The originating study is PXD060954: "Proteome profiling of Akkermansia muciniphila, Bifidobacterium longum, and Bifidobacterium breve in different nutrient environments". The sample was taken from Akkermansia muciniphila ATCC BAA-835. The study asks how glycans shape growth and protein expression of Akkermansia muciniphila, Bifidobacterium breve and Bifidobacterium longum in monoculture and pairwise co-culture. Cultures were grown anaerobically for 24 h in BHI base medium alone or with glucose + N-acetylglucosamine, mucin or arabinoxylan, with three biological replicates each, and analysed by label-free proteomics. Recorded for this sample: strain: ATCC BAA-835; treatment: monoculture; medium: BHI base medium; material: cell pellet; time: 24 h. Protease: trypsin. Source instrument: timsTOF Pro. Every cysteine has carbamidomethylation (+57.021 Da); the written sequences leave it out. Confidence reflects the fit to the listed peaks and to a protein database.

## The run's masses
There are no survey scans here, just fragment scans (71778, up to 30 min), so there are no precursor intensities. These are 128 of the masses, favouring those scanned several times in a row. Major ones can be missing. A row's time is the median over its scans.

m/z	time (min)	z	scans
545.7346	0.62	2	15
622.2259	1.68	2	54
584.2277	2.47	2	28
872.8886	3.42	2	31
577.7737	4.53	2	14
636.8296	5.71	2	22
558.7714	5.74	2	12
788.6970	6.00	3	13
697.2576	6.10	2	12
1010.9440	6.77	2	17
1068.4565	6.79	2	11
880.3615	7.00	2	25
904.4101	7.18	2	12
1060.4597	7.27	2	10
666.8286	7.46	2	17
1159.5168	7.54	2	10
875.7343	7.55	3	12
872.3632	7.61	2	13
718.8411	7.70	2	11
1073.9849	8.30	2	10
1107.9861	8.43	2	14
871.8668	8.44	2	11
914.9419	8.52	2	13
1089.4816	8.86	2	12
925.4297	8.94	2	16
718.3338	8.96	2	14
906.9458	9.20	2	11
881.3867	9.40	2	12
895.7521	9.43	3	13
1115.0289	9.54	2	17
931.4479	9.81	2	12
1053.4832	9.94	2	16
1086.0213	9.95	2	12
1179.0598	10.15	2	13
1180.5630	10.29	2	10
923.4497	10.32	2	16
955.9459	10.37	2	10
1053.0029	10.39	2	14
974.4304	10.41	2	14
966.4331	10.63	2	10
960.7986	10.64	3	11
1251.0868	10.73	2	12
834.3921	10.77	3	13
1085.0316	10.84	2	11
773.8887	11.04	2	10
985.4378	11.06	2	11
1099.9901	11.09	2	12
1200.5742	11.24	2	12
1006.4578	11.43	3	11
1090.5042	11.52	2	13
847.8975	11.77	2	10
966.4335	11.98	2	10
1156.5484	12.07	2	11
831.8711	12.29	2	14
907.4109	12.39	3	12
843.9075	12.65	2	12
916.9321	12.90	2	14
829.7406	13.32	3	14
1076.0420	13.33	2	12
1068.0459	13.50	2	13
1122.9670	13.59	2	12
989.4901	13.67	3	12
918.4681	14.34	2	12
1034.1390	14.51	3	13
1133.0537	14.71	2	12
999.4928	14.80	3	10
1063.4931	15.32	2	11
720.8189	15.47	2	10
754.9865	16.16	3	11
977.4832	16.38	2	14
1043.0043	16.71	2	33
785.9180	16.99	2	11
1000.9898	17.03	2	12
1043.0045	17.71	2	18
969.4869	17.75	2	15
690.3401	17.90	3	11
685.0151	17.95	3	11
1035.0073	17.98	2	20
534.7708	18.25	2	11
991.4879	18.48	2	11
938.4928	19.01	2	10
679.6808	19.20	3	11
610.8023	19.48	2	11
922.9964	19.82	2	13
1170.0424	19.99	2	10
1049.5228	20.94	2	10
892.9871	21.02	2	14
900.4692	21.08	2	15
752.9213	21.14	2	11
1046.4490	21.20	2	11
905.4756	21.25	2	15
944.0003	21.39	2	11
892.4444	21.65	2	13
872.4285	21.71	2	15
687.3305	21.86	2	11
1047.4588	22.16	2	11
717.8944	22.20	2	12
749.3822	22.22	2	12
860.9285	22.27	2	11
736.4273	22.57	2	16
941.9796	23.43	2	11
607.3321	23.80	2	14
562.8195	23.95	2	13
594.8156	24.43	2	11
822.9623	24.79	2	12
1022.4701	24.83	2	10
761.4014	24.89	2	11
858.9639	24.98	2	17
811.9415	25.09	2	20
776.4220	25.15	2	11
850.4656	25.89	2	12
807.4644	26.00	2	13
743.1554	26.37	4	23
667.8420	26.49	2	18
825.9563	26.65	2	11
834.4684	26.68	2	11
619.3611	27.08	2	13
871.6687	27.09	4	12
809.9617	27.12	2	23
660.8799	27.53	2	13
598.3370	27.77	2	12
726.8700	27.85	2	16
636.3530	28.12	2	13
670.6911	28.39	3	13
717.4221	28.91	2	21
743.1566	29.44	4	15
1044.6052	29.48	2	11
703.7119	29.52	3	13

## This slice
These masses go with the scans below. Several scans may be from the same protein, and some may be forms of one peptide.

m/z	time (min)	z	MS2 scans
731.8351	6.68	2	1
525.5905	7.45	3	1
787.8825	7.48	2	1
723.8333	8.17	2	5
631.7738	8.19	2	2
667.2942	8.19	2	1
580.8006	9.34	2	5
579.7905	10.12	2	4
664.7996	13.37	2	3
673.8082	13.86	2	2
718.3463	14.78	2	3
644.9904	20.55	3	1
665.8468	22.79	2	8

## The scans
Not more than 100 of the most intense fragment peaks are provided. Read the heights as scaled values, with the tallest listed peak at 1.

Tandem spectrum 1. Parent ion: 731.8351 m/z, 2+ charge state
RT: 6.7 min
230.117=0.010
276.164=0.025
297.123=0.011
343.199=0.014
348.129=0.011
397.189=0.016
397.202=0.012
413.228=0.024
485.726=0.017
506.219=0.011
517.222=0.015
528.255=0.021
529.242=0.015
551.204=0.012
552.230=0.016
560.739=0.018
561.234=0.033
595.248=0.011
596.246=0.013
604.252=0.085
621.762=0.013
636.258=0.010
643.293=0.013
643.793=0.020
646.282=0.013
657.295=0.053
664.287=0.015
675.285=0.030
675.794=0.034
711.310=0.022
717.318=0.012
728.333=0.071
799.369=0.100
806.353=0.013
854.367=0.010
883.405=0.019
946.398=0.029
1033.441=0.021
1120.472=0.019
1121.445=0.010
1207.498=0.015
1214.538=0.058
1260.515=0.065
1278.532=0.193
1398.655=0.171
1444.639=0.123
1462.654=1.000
Proposed peptide: LAASSSM[Oxidation]AAEDHTR, high
Protein: Uncharacterized protein (Amuc_1717, B2UMH9)
Peak assignments: y2 276.164; b4 343.199; y3 413.228; y9^2 517.222; y4 528.255; y10-17^2 552.230; y10^2 560.739; y11-18^2 595.248; y11^2 604.252; y13-64^2 643.293; y13-64^2 13C 643.793; b7-18 646.282; y5 657.295; b7 664.287; y13^2 675.285; y6-17 711.310; b8-18 717.318; y6 728.333; y7 799.369; y8 946.398; y9 1033.441; y10 1120.472; y11 1207.498; y12-64 1214.538; y12-18 1260.515; y12 1278.532; p 1462.654

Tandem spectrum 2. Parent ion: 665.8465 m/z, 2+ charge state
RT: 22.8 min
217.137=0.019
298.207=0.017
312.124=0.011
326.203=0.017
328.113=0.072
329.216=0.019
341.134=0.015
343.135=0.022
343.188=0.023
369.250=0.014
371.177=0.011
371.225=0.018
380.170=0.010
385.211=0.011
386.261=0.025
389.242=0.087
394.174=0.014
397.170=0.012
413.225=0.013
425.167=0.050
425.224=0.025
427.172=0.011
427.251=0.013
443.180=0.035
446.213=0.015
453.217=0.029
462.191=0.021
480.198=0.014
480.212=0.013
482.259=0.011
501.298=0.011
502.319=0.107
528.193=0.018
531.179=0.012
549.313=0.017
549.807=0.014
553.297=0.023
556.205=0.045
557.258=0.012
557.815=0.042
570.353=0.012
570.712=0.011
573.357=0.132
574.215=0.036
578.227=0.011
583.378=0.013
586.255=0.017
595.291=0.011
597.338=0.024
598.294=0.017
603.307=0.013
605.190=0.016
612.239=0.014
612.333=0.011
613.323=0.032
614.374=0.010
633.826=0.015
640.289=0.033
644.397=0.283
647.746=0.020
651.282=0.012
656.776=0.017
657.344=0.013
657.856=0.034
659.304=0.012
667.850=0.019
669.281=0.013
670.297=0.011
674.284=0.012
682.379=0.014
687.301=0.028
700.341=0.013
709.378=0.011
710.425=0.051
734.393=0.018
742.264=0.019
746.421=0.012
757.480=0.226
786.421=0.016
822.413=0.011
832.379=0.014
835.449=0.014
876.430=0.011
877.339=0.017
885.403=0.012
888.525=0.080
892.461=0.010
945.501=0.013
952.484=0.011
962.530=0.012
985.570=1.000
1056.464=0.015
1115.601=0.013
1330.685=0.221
Proposed peptide: ESEPMLAALLEK, high
Protein: Uncharacterized protein (Amuc_1717, B2UMH9)
Peak assignments: b3-18 328.113; internal-LAAL 369.250; y3-18 371.225; y3 389.242; b4-18 425.167; b4 443.180; y4 502.319; b5-18 556.205; y10^2 557.815; y5 573.357; b5 574.215; internal-PMLAAL 597.338; y6 644.397; p-17^2 657.344; a6 659.304; b6-18 669.281; b6 687.301; y7 757.480; y8 888.525; y9 985.570; p 1330.685

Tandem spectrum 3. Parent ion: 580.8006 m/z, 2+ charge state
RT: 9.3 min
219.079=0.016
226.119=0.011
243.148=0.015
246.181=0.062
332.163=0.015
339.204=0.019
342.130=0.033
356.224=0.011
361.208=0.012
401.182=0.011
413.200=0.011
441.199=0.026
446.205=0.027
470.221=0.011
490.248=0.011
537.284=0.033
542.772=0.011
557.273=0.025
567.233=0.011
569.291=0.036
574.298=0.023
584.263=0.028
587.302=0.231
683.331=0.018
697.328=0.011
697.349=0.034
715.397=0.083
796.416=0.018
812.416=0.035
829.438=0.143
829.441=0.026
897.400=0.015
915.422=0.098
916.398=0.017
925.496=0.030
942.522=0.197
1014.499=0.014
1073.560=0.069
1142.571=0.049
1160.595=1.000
Proposed peptide: SMLNKPEDVK, high
Protein: Uncharacterized protein (Amuc_1717, B2UMH9)
Peak assignments: b2 219.079; y2 246.181; b3 332.163; internal-PED 342.130; y3 361.208; internal-PEDV 441.199; b4 446.205; internal-KPED 470.221; y4 490.248; y9^2 537.284; b5-17 557.273; y5-18 569.291; b5 574.298; y5 587.302; y6 715.397; y7-17 812.416; y7 829.441; b8 915.422; y8-17 925.496; y8 942.522; b9 1014.499; y9 1073.560; p 1160.595

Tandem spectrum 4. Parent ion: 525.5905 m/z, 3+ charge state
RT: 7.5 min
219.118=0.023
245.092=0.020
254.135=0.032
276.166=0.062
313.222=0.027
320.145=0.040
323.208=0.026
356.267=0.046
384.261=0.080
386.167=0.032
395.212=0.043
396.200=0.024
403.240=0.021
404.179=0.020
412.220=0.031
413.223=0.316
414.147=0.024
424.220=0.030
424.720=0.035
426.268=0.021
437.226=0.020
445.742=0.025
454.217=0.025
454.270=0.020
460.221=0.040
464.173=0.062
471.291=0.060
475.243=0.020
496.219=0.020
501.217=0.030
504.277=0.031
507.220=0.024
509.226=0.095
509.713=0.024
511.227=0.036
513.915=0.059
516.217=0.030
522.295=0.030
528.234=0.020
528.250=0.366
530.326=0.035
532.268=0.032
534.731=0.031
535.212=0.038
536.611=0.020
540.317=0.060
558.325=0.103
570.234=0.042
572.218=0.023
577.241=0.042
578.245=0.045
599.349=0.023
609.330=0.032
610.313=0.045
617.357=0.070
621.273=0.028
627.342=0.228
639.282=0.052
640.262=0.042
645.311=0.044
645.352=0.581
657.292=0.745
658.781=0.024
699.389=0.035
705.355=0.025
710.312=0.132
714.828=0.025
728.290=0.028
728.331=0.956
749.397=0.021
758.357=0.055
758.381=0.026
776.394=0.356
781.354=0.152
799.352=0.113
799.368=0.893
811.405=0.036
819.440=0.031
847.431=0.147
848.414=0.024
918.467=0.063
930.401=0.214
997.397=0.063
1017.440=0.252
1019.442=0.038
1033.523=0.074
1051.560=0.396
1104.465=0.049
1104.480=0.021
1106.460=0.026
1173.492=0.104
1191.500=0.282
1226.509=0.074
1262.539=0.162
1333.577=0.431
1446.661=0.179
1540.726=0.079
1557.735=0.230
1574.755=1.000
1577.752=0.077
Against scan 1, the neutral mass is about 112.09 Da heavier. Recurring here: that scan's y2, y3, y4, y5, y6 and y7. Shifted by that mass: that scan's b7 to 776.394 (b8 here).
Proposed peptide: KLAASSSMAAEDHTR, high
Protein: Uncharacterized protein (Amuc_1717, B2UMH9)
Peak assignments: y2 276.166; b3 313.222; y5-18^2 320.145; a4 356.267; b4 384.261; y3-18 395.212; y3-17 396.200; y3 413.223; b9^2 424.220; b5-17 454.270; b5 471.291; y9^2 509.226; y4-17 511.227; y4 528.250; a6 530.326; b6-18 540.317; b6 558.325; a7 617.357; b7-18 627.342; y5-18 639.282; y5-17 640.262; b7 645.352; y5 657.292; y13-17^2 658.781; y6-18 710.312; y14-18^2 714.828; y6 728.331; b8-18 758.381; b8 776.394; y7-18 781.354; y7 799.368; a9 819.440; b9 847.431; b10 918.467; y8 930.401; y9 1017.440; y10 1104.480; y11-18 1173.492; y11 1191.500; y12 1262.539; y13 1333.577; y14 1446.661; p 1574.755

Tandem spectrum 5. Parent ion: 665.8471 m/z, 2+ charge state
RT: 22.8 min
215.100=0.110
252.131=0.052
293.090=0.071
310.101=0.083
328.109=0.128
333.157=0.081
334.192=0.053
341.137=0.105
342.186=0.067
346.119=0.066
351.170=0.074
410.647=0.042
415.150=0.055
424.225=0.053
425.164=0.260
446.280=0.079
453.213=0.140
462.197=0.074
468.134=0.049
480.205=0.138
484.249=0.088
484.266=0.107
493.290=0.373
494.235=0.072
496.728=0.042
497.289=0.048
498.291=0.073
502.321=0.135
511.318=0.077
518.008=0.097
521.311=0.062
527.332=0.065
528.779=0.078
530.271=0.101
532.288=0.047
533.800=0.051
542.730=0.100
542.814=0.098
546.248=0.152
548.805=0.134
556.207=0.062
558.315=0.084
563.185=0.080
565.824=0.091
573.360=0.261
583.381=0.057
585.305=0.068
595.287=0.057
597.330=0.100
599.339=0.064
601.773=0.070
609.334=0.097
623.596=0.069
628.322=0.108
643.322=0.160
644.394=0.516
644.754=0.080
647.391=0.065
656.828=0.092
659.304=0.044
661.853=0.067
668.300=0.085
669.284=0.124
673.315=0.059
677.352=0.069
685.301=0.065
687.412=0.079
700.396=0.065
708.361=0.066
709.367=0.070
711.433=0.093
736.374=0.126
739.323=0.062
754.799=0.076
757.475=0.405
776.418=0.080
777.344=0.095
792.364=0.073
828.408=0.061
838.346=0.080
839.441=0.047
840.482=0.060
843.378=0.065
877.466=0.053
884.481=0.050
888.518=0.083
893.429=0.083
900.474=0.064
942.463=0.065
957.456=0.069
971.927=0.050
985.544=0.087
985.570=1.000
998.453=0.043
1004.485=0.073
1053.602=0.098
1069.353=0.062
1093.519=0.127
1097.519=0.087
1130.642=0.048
The same precursor as scan 2 and at about the same time. Shared peaks include that scan's y4, y5, y6, y7, y8 and y9.
Proposed peptide: ESEPMLAALLEK, high
Protein: Uncharacterized protein (Amuc_1717, B2UMH9)
Peak assignments: b3-18 328.109; b3 346.119; b4-18 425.164; y9^2 493.290; y4 502.321; y10-18^2 548.805; b5-18 556.207; y5 573.360; y6 644.394; b6-18 669.284; y7 757.475; y8 888.518; b9 942.463; y9 985.570

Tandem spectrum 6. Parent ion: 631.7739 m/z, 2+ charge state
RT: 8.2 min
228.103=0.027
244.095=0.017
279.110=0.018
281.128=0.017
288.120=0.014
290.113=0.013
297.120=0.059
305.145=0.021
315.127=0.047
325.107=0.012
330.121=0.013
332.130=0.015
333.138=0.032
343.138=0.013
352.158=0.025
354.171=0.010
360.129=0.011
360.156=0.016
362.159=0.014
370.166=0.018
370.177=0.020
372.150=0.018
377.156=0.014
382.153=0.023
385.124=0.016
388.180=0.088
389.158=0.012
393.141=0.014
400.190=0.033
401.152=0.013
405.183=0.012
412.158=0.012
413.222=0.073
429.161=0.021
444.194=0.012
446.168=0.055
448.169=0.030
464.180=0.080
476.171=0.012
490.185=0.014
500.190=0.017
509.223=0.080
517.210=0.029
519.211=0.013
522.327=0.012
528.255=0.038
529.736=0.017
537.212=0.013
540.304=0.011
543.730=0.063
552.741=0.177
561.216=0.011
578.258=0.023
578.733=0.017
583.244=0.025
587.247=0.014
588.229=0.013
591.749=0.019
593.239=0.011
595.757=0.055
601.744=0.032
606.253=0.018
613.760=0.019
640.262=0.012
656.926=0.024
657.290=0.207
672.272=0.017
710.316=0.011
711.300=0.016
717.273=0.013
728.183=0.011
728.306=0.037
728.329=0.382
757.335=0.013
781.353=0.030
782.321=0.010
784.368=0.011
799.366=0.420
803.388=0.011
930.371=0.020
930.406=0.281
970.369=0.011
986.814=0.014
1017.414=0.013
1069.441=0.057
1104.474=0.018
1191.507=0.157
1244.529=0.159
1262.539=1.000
Compared with scan 4, this peptide measures about 312.22 Da lighter. The peaks in common include scan 4's y4, y5, y6, y7, y8, y9^2, y10 and y11. Moved by the same mass: that scan's b7 to 333.138 (b4 here), b8 to 464.180 (b5 here), b10 to 606.253 (b7 here).
Proposed peptide: ASSSMAAEDHTR, high
Protein: Uncharacterized protein (Amuc_1717, B2UMH9)
Peak assignments: internal-SMA 290.113; a4 305.145; b4-18 315.127; b4 333.138; internal-SSSM 393.141; y7^2 400.190; y3 413.222; b5-18 446.168; b5 464.180; y9^2 509.223; b6-18 517.210; y4 528.255; y10-18^2 543.730; y10^2 552.741; a7 578.258; y11-18^2 587.247; b7 606.253; y5-17 640.262; y5 657.290; y6-18 710.316; y6-17 711.300; y6 728.329; y7-18 781.353; y7 799.366; y8 930.406; y10 1104.474; y11 1191.507; p 1262.539

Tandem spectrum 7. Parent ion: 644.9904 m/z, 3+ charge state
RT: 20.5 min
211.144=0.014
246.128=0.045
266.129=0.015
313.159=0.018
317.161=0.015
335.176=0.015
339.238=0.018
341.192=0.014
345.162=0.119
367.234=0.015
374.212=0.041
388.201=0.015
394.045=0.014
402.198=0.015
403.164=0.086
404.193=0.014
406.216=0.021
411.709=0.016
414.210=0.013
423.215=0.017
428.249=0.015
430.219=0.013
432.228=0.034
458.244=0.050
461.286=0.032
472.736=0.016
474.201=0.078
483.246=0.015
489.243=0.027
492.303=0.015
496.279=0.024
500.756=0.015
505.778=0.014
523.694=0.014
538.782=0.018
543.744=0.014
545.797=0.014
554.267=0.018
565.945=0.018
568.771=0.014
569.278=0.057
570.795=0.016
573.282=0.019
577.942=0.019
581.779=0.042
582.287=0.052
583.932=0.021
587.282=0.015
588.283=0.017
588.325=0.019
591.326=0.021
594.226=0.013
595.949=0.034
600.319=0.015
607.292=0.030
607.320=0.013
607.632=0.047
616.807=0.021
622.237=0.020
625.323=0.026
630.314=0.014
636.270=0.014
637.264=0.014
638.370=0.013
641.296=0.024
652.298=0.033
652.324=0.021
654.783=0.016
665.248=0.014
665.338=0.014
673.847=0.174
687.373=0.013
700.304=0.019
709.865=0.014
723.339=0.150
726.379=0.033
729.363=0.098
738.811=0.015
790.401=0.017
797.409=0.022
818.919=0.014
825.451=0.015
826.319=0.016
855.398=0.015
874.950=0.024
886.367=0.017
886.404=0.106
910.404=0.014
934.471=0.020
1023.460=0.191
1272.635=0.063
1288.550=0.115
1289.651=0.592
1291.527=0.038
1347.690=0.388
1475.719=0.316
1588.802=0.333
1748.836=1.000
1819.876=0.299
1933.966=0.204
Proposed peptide: LACLEPLIHYAYDQAR, high
Protein: Uncharacterized protein (Amuc_1717, B2UMH9)
Peak assignments: internal-PL 211.144; a3 317.161; b3 345.162; y3 374.212; internal-CLE 403.164; internal-IHY 414.210; b4 458.244; internal-PLIH 461.286; internal-ACLE 474.201; y4 489.243; y9^2 568.771; b5-18 569.278; b5 587.282; y15^3 607.292; y15^3 13C 607.632; y10-17^2 616.807; y10^2 625.323; y5 652.298; y11-17^2 665.338; y11^2 673.847; y6 723.339; y12-18^2 729.363; b7 797.409; y7 886.404; y8 1023.460; y12 1475.719; y13 1588.802; y14 1748.836; y15 1819.876

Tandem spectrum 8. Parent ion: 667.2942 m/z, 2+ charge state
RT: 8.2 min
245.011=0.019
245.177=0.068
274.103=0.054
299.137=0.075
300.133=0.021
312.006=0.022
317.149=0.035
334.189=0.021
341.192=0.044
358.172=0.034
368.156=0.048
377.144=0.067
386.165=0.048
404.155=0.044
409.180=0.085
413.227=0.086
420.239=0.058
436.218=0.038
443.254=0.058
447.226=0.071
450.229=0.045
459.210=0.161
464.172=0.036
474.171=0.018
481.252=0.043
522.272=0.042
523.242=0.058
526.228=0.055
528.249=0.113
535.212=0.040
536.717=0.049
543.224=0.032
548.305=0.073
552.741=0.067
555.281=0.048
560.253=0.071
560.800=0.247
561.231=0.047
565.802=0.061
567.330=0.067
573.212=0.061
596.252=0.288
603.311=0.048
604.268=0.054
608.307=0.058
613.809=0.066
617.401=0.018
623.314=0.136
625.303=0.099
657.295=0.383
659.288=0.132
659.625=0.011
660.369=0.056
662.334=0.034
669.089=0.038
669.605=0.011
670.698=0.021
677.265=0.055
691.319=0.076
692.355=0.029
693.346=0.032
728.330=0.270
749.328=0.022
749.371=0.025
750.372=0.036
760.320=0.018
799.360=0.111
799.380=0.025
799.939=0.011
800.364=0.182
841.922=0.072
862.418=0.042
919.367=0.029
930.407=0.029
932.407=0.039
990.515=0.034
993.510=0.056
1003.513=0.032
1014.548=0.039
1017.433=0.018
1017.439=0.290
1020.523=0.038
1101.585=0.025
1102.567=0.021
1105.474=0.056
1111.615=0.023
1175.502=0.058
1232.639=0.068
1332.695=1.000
Compared with scan 6, this peptide measures about 71.04 Da heavier. Shared peaks include that scan's y3, y4, y5, y6, y7, y8 and y10^2. Moved by the same mass: scan 6's b5 to 535.212 (b6 here).
Proposed peptide: AASSSMAAEDHTR, high
Protein: Uncharacterized protein (Amuc_1717, B2UMH9)
Peak assignments: b4-18 299.137; b4 317.149; b5-18 386.165; y3 413.227; y4 528.249; b6 535.212; y10^2 552.741; y11^2 596.252; y5 657.295; b8-18 659.288; y6 728.330; y7 799.360; y8 930.407; y9 1017.439

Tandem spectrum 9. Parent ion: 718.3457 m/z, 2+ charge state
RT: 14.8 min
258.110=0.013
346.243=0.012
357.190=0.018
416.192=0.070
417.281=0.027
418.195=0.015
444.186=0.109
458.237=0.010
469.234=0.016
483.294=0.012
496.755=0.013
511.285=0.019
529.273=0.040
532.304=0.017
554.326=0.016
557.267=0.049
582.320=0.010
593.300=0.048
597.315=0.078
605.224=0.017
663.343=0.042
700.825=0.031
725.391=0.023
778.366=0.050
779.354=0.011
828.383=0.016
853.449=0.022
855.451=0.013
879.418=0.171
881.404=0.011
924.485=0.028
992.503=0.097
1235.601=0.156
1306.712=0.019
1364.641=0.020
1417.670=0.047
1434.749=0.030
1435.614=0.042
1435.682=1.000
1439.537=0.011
Proposed peptide: no peptide assigned

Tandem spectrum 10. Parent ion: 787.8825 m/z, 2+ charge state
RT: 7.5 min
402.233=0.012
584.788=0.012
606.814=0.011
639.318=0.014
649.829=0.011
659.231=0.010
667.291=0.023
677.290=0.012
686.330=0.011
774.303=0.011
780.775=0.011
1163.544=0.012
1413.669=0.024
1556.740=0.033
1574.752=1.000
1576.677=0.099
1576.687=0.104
Proposed peptide: KLAASSSMAAEDHTR, low
Protein: Uncharacterized protein (Amuc_1717, B2UMH9), if the peptide is right
Peak assignments: y13^2 667.291; p 1574.752

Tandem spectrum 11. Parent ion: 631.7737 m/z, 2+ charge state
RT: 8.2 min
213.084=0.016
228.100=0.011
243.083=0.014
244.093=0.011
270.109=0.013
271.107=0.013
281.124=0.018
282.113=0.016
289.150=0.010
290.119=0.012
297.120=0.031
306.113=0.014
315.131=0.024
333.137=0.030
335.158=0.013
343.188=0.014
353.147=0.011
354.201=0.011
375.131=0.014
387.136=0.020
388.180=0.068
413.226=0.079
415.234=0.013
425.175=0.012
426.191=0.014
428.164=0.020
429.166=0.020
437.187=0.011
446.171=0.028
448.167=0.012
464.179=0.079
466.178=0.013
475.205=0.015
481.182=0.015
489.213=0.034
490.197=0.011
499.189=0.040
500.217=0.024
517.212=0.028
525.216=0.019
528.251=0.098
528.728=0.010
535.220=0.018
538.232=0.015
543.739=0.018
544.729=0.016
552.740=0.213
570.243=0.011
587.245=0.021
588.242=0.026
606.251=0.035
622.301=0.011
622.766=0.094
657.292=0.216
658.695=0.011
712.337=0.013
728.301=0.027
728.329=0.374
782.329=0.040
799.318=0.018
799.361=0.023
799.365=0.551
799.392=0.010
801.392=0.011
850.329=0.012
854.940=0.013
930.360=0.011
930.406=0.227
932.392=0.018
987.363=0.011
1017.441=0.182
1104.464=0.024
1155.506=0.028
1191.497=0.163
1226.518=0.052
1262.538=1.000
Same precursor as scan 6 and at about the same time. The peaks in common include that scan's y4, y5, y6, y7, y8, y10, y10^2 and y11.
Proposed peptide: ASSSMAAEDHTR, high
Protein: Uncharacterized protein (Amuc_1717, B2UMH9)
Peak assignments: b3-18 228.100; internal-SSM 306.113; b4-18 315.131; b4 333.137; y3 413.226; b5-18 446.171; b5 464.179; y9-18^2 500.217; b6-18 517.212; y4 528.251; b6 535.220; y10-18^2 543.739; y10^2 552.740; y11-18^2 587.245; b7-18 588.242; b7 606.251; p-18^2 622.766; y5 657.292; y6 728.329; y7-17 782.329; y7 799.365; b9 850.329; y8 930.406; y9 1017.441; y10 1104.464; y11 1191.497; p 1262.538

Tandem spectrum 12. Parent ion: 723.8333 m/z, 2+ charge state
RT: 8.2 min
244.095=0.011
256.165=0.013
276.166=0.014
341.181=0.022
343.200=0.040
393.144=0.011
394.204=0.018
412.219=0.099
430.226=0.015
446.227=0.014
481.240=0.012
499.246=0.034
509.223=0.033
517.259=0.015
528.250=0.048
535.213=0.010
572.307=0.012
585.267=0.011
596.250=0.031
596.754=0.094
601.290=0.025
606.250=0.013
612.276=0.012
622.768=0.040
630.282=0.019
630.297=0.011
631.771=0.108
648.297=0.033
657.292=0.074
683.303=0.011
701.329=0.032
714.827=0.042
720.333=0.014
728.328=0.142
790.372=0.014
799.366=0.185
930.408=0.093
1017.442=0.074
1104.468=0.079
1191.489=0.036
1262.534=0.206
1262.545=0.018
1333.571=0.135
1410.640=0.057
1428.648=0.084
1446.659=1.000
Against scan 1, this peptide measures about 16.00 Da lighter. Recurring here: that scan's b4, y2, y4, y5, y6 and y7. Moved by the same mass, divided by the ion's charge: that scan's b7 to 648.297, y8 to 930.408, y9 to 1017.442, y9^2 to 509.223, y10 to 1104.468.
Proposed peptide: LAASSSMAAEDHTR, high
Protein: Uncharacterized protein (Amuc_1717, B2UMH9)
Peak assignments: b3 256.165; y2 276.166; b4 343.200; internal-SSSM 393.144; b5-18 412.219; b5 430.226; b6-18 499.246; y9^2 509.223; b6 517.259; y4 528.250; y11^2 596.250; y12-18^2 622.768; b7-18 630.282; y12^2 631.771; b7 648.297; y5 657.292; b8-18 701.329; p-18^2 714.827; y6 728.328; b9 790.372; y7 799.366; y8 930.408; y9 1017.442; y10 1104.468; y11 1191.489; y12 1262.545; y13 1333.571; p 1446.659

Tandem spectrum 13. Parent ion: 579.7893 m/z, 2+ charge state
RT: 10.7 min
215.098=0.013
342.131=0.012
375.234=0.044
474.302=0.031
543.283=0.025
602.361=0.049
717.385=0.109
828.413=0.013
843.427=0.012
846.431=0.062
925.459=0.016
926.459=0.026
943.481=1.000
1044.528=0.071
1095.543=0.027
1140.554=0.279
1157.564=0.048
Proposed peptide: NTPEDQVSIR, high
Protein: Uncharacterized protein (Amuc_1717, B2UMH9)
Peak assignments: internal-PED 342.131; y3 375.234; y4 474.302; y5 602.361; y6 717.385; y7-18 828.413; y7 846.431; y8-17 926.459; y8 943.481; y9 1044.528

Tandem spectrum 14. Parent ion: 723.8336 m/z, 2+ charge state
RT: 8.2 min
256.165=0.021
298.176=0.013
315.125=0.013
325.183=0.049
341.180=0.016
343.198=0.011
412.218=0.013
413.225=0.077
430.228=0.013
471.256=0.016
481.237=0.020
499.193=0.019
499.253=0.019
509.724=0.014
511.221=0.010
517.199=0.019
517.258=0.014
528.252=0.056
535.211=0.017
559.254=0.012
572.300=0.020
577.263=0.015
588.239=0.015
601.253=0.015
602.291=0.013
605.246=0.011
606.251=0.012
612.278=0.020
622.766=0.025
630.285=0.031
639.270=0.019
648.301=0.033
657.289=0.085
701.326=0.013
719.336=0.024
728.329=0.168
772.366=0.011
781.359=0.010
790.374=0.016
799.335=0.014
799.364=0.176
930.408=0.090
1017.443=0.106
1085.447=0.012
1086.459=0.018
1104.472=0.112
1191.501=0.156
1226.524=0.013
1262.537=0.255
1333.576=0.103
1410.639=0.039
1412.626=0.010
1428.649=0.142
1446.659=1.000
Same precursor as scan 12 and at about the same time. The peaks in common include that scan's y6, y7, y8, y9, y10, y11, y12 and y13.
Proposed peptide: LAASSSMAAEDHTR, high
Protein: Uncharacterized protein (Amuc_1717, B2UMH9)
Peak assignments: b3 256.165; b4-18 325.183; b4 343.198; b5-18 412.218; y3 413.225; b5 430.228; b6-18 499.253; y4-17 511.221; b6 517.258; y4 528.252; y12-18^2 622.766; b7-18 630.285; b7 648.301; y5 657.289; b8-18 701.326; b8 719.336; y6 728.329; b9-18 772.366; y7-18 781.359; b9 790.374; y7 799.364; y8 930.408; y9 1017.443; y10-18 1086.459; y10 1104.472; y11 1191.501; y12 1262.537; y13 1333.576; p 1446.659

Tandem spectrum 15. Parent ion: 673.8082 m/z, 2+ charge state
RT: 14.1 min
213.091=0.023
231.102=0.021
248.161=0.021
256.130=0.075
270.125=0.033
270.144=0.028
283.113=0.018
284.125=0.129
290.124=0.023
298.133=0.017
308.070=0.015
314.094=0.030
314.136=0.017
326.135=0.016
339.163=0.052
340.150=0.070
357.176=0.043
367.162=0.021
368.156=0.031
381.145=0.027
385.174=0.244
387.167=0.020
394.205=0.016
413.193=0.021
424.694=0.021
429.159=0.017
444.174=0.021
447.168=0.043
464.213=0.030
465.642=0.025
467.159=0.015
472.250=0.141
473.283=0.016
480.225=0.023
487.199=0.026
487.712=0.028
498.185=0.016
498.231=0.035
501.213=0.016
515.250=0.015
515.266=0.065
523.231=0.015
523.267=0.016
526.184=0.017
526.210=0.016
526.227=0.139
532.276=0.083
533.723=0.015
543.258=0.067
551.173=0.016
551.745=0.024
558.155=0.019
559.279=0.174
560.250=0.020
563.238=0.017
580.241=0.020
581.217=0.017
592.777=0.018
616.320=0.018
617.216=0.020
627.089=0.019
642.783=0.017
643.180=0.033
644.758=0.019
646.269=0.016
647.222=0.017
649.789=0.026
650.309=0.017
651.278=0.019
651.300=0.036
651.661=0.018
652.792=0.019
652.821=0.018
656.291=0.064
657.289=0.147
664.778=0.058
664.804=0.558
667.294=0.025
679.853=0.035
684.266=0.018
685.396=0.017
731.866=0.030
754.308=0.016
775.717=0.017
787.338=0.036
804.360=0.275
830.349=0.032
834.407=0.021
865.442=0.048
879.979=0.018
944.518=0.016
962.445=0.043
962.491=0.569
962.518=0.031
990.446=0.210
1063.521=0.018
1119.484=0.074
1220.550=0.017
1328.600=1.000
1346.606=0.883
Proposed peptide: QVEWMNSPEAR, high
Protein: Uncharacterized protein (Amuc_1717, B2UMH9)
Peak assignments: internal-SPE 314.136; b3-18 339.163; b3-17 340.150; b3 357.176; internal-SPEA 385.174; internal-EWM-18 429.159; internal-EWM 447.168; y4 472.250; b4-17 526.227; b4 543.258; y9-17^2 551.745; y5 559.279; y9^2 560.250; b5-18 656.291; p-18^2 664.804; y7-17 787.338; y7 804.360; y8 990.446; y9 1119.484; p 1346.606

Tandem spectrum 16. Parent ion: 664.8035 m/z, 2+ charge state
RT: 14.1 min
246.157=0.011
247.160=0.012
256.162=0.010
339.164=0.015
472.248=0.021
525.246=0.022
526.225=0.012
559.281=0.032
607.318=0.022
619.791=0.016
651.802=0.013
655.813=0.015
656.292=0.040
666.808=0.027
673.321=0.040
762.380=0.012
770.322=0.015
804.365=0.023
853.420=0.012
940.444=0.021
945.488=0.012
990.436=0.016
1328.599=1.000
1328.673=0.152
Relative to scan 15, the neutral mass is about 18.01 Da lighter. The peaks in common include scan 15's y4, y5, y7 and y8. Shifted by that mass: that scan's b3 to 339.164, b4 to 525.246.
Proposed peptide: QVE[Dehydrated]WMNSPEAR, fairly high
Protein: Uncharacterized protein (Amuc_1717, B2UMH9)
Peak assignments: y2 246.157; b3 339.164; y4 472.248; b4 525.246; y5 559.281; p-18^2 655.813; b5 656.292; y6 673.321; b6 770.322; y7 804.365; y8 990.436; p 1328.599

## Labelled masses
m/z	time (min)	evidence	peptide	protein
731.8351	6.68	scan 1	LAASSSM[Oxidation]AAEDHTR	Uncharacterized protein (B2UMH9)
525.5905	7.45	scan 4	KLAASSSMAAEDHTR	Uncharacterized protein (B2UMH9)
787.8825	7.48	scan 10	KLAASSSMAAEDHTR (uncertain)	Uncharacterized protein (B2UMH9), if the peptide is right
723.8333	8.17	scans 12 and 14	LAASSSMAAEDHTR	Uncharacterized protein (B2UMH9)
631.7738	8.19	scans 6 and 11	ASSSMAAEDHTR	Uncharacterized protein (B2UMH9)
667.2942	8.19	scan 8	AASSSMAAEDHTR	Uncharacterized protein (B2UMH9)
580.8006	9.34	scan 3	SMLNKPEDVK	Uncharacterized protein (B2UMH9)
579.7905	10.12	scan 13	NTPEDQVSIR	Uncharacterized protein (B2UMH9)
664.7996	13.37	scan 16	QVE[Dehydrated]WMNSPEAR	Uncharacterized protein (B2UMH9)
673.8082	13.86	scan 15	QVEWMNSPEAR	Uncharacterized protein (B2UMH9)
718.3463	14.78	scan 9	no label	-
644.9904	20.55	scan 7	LACLEPLIHYAYDQAR	Uncharacterized protein (B2UMH9)
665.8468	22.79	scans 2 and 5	ESEPMLAALLEK	Uncharacterized protein (B2UMH9)

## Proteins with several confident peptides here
- Scans 1, 2, 3, 4, 5, 6, 7, 8, 11, 12, 13, 14, 15 and 16: 9 peptides of Uncharacterized protein (Amuc_1717, B2UMH9). These scans cover residues 90-100, 119-145, 176-201 and 219-228 of its 530 residues. Scan 10 may belong here too.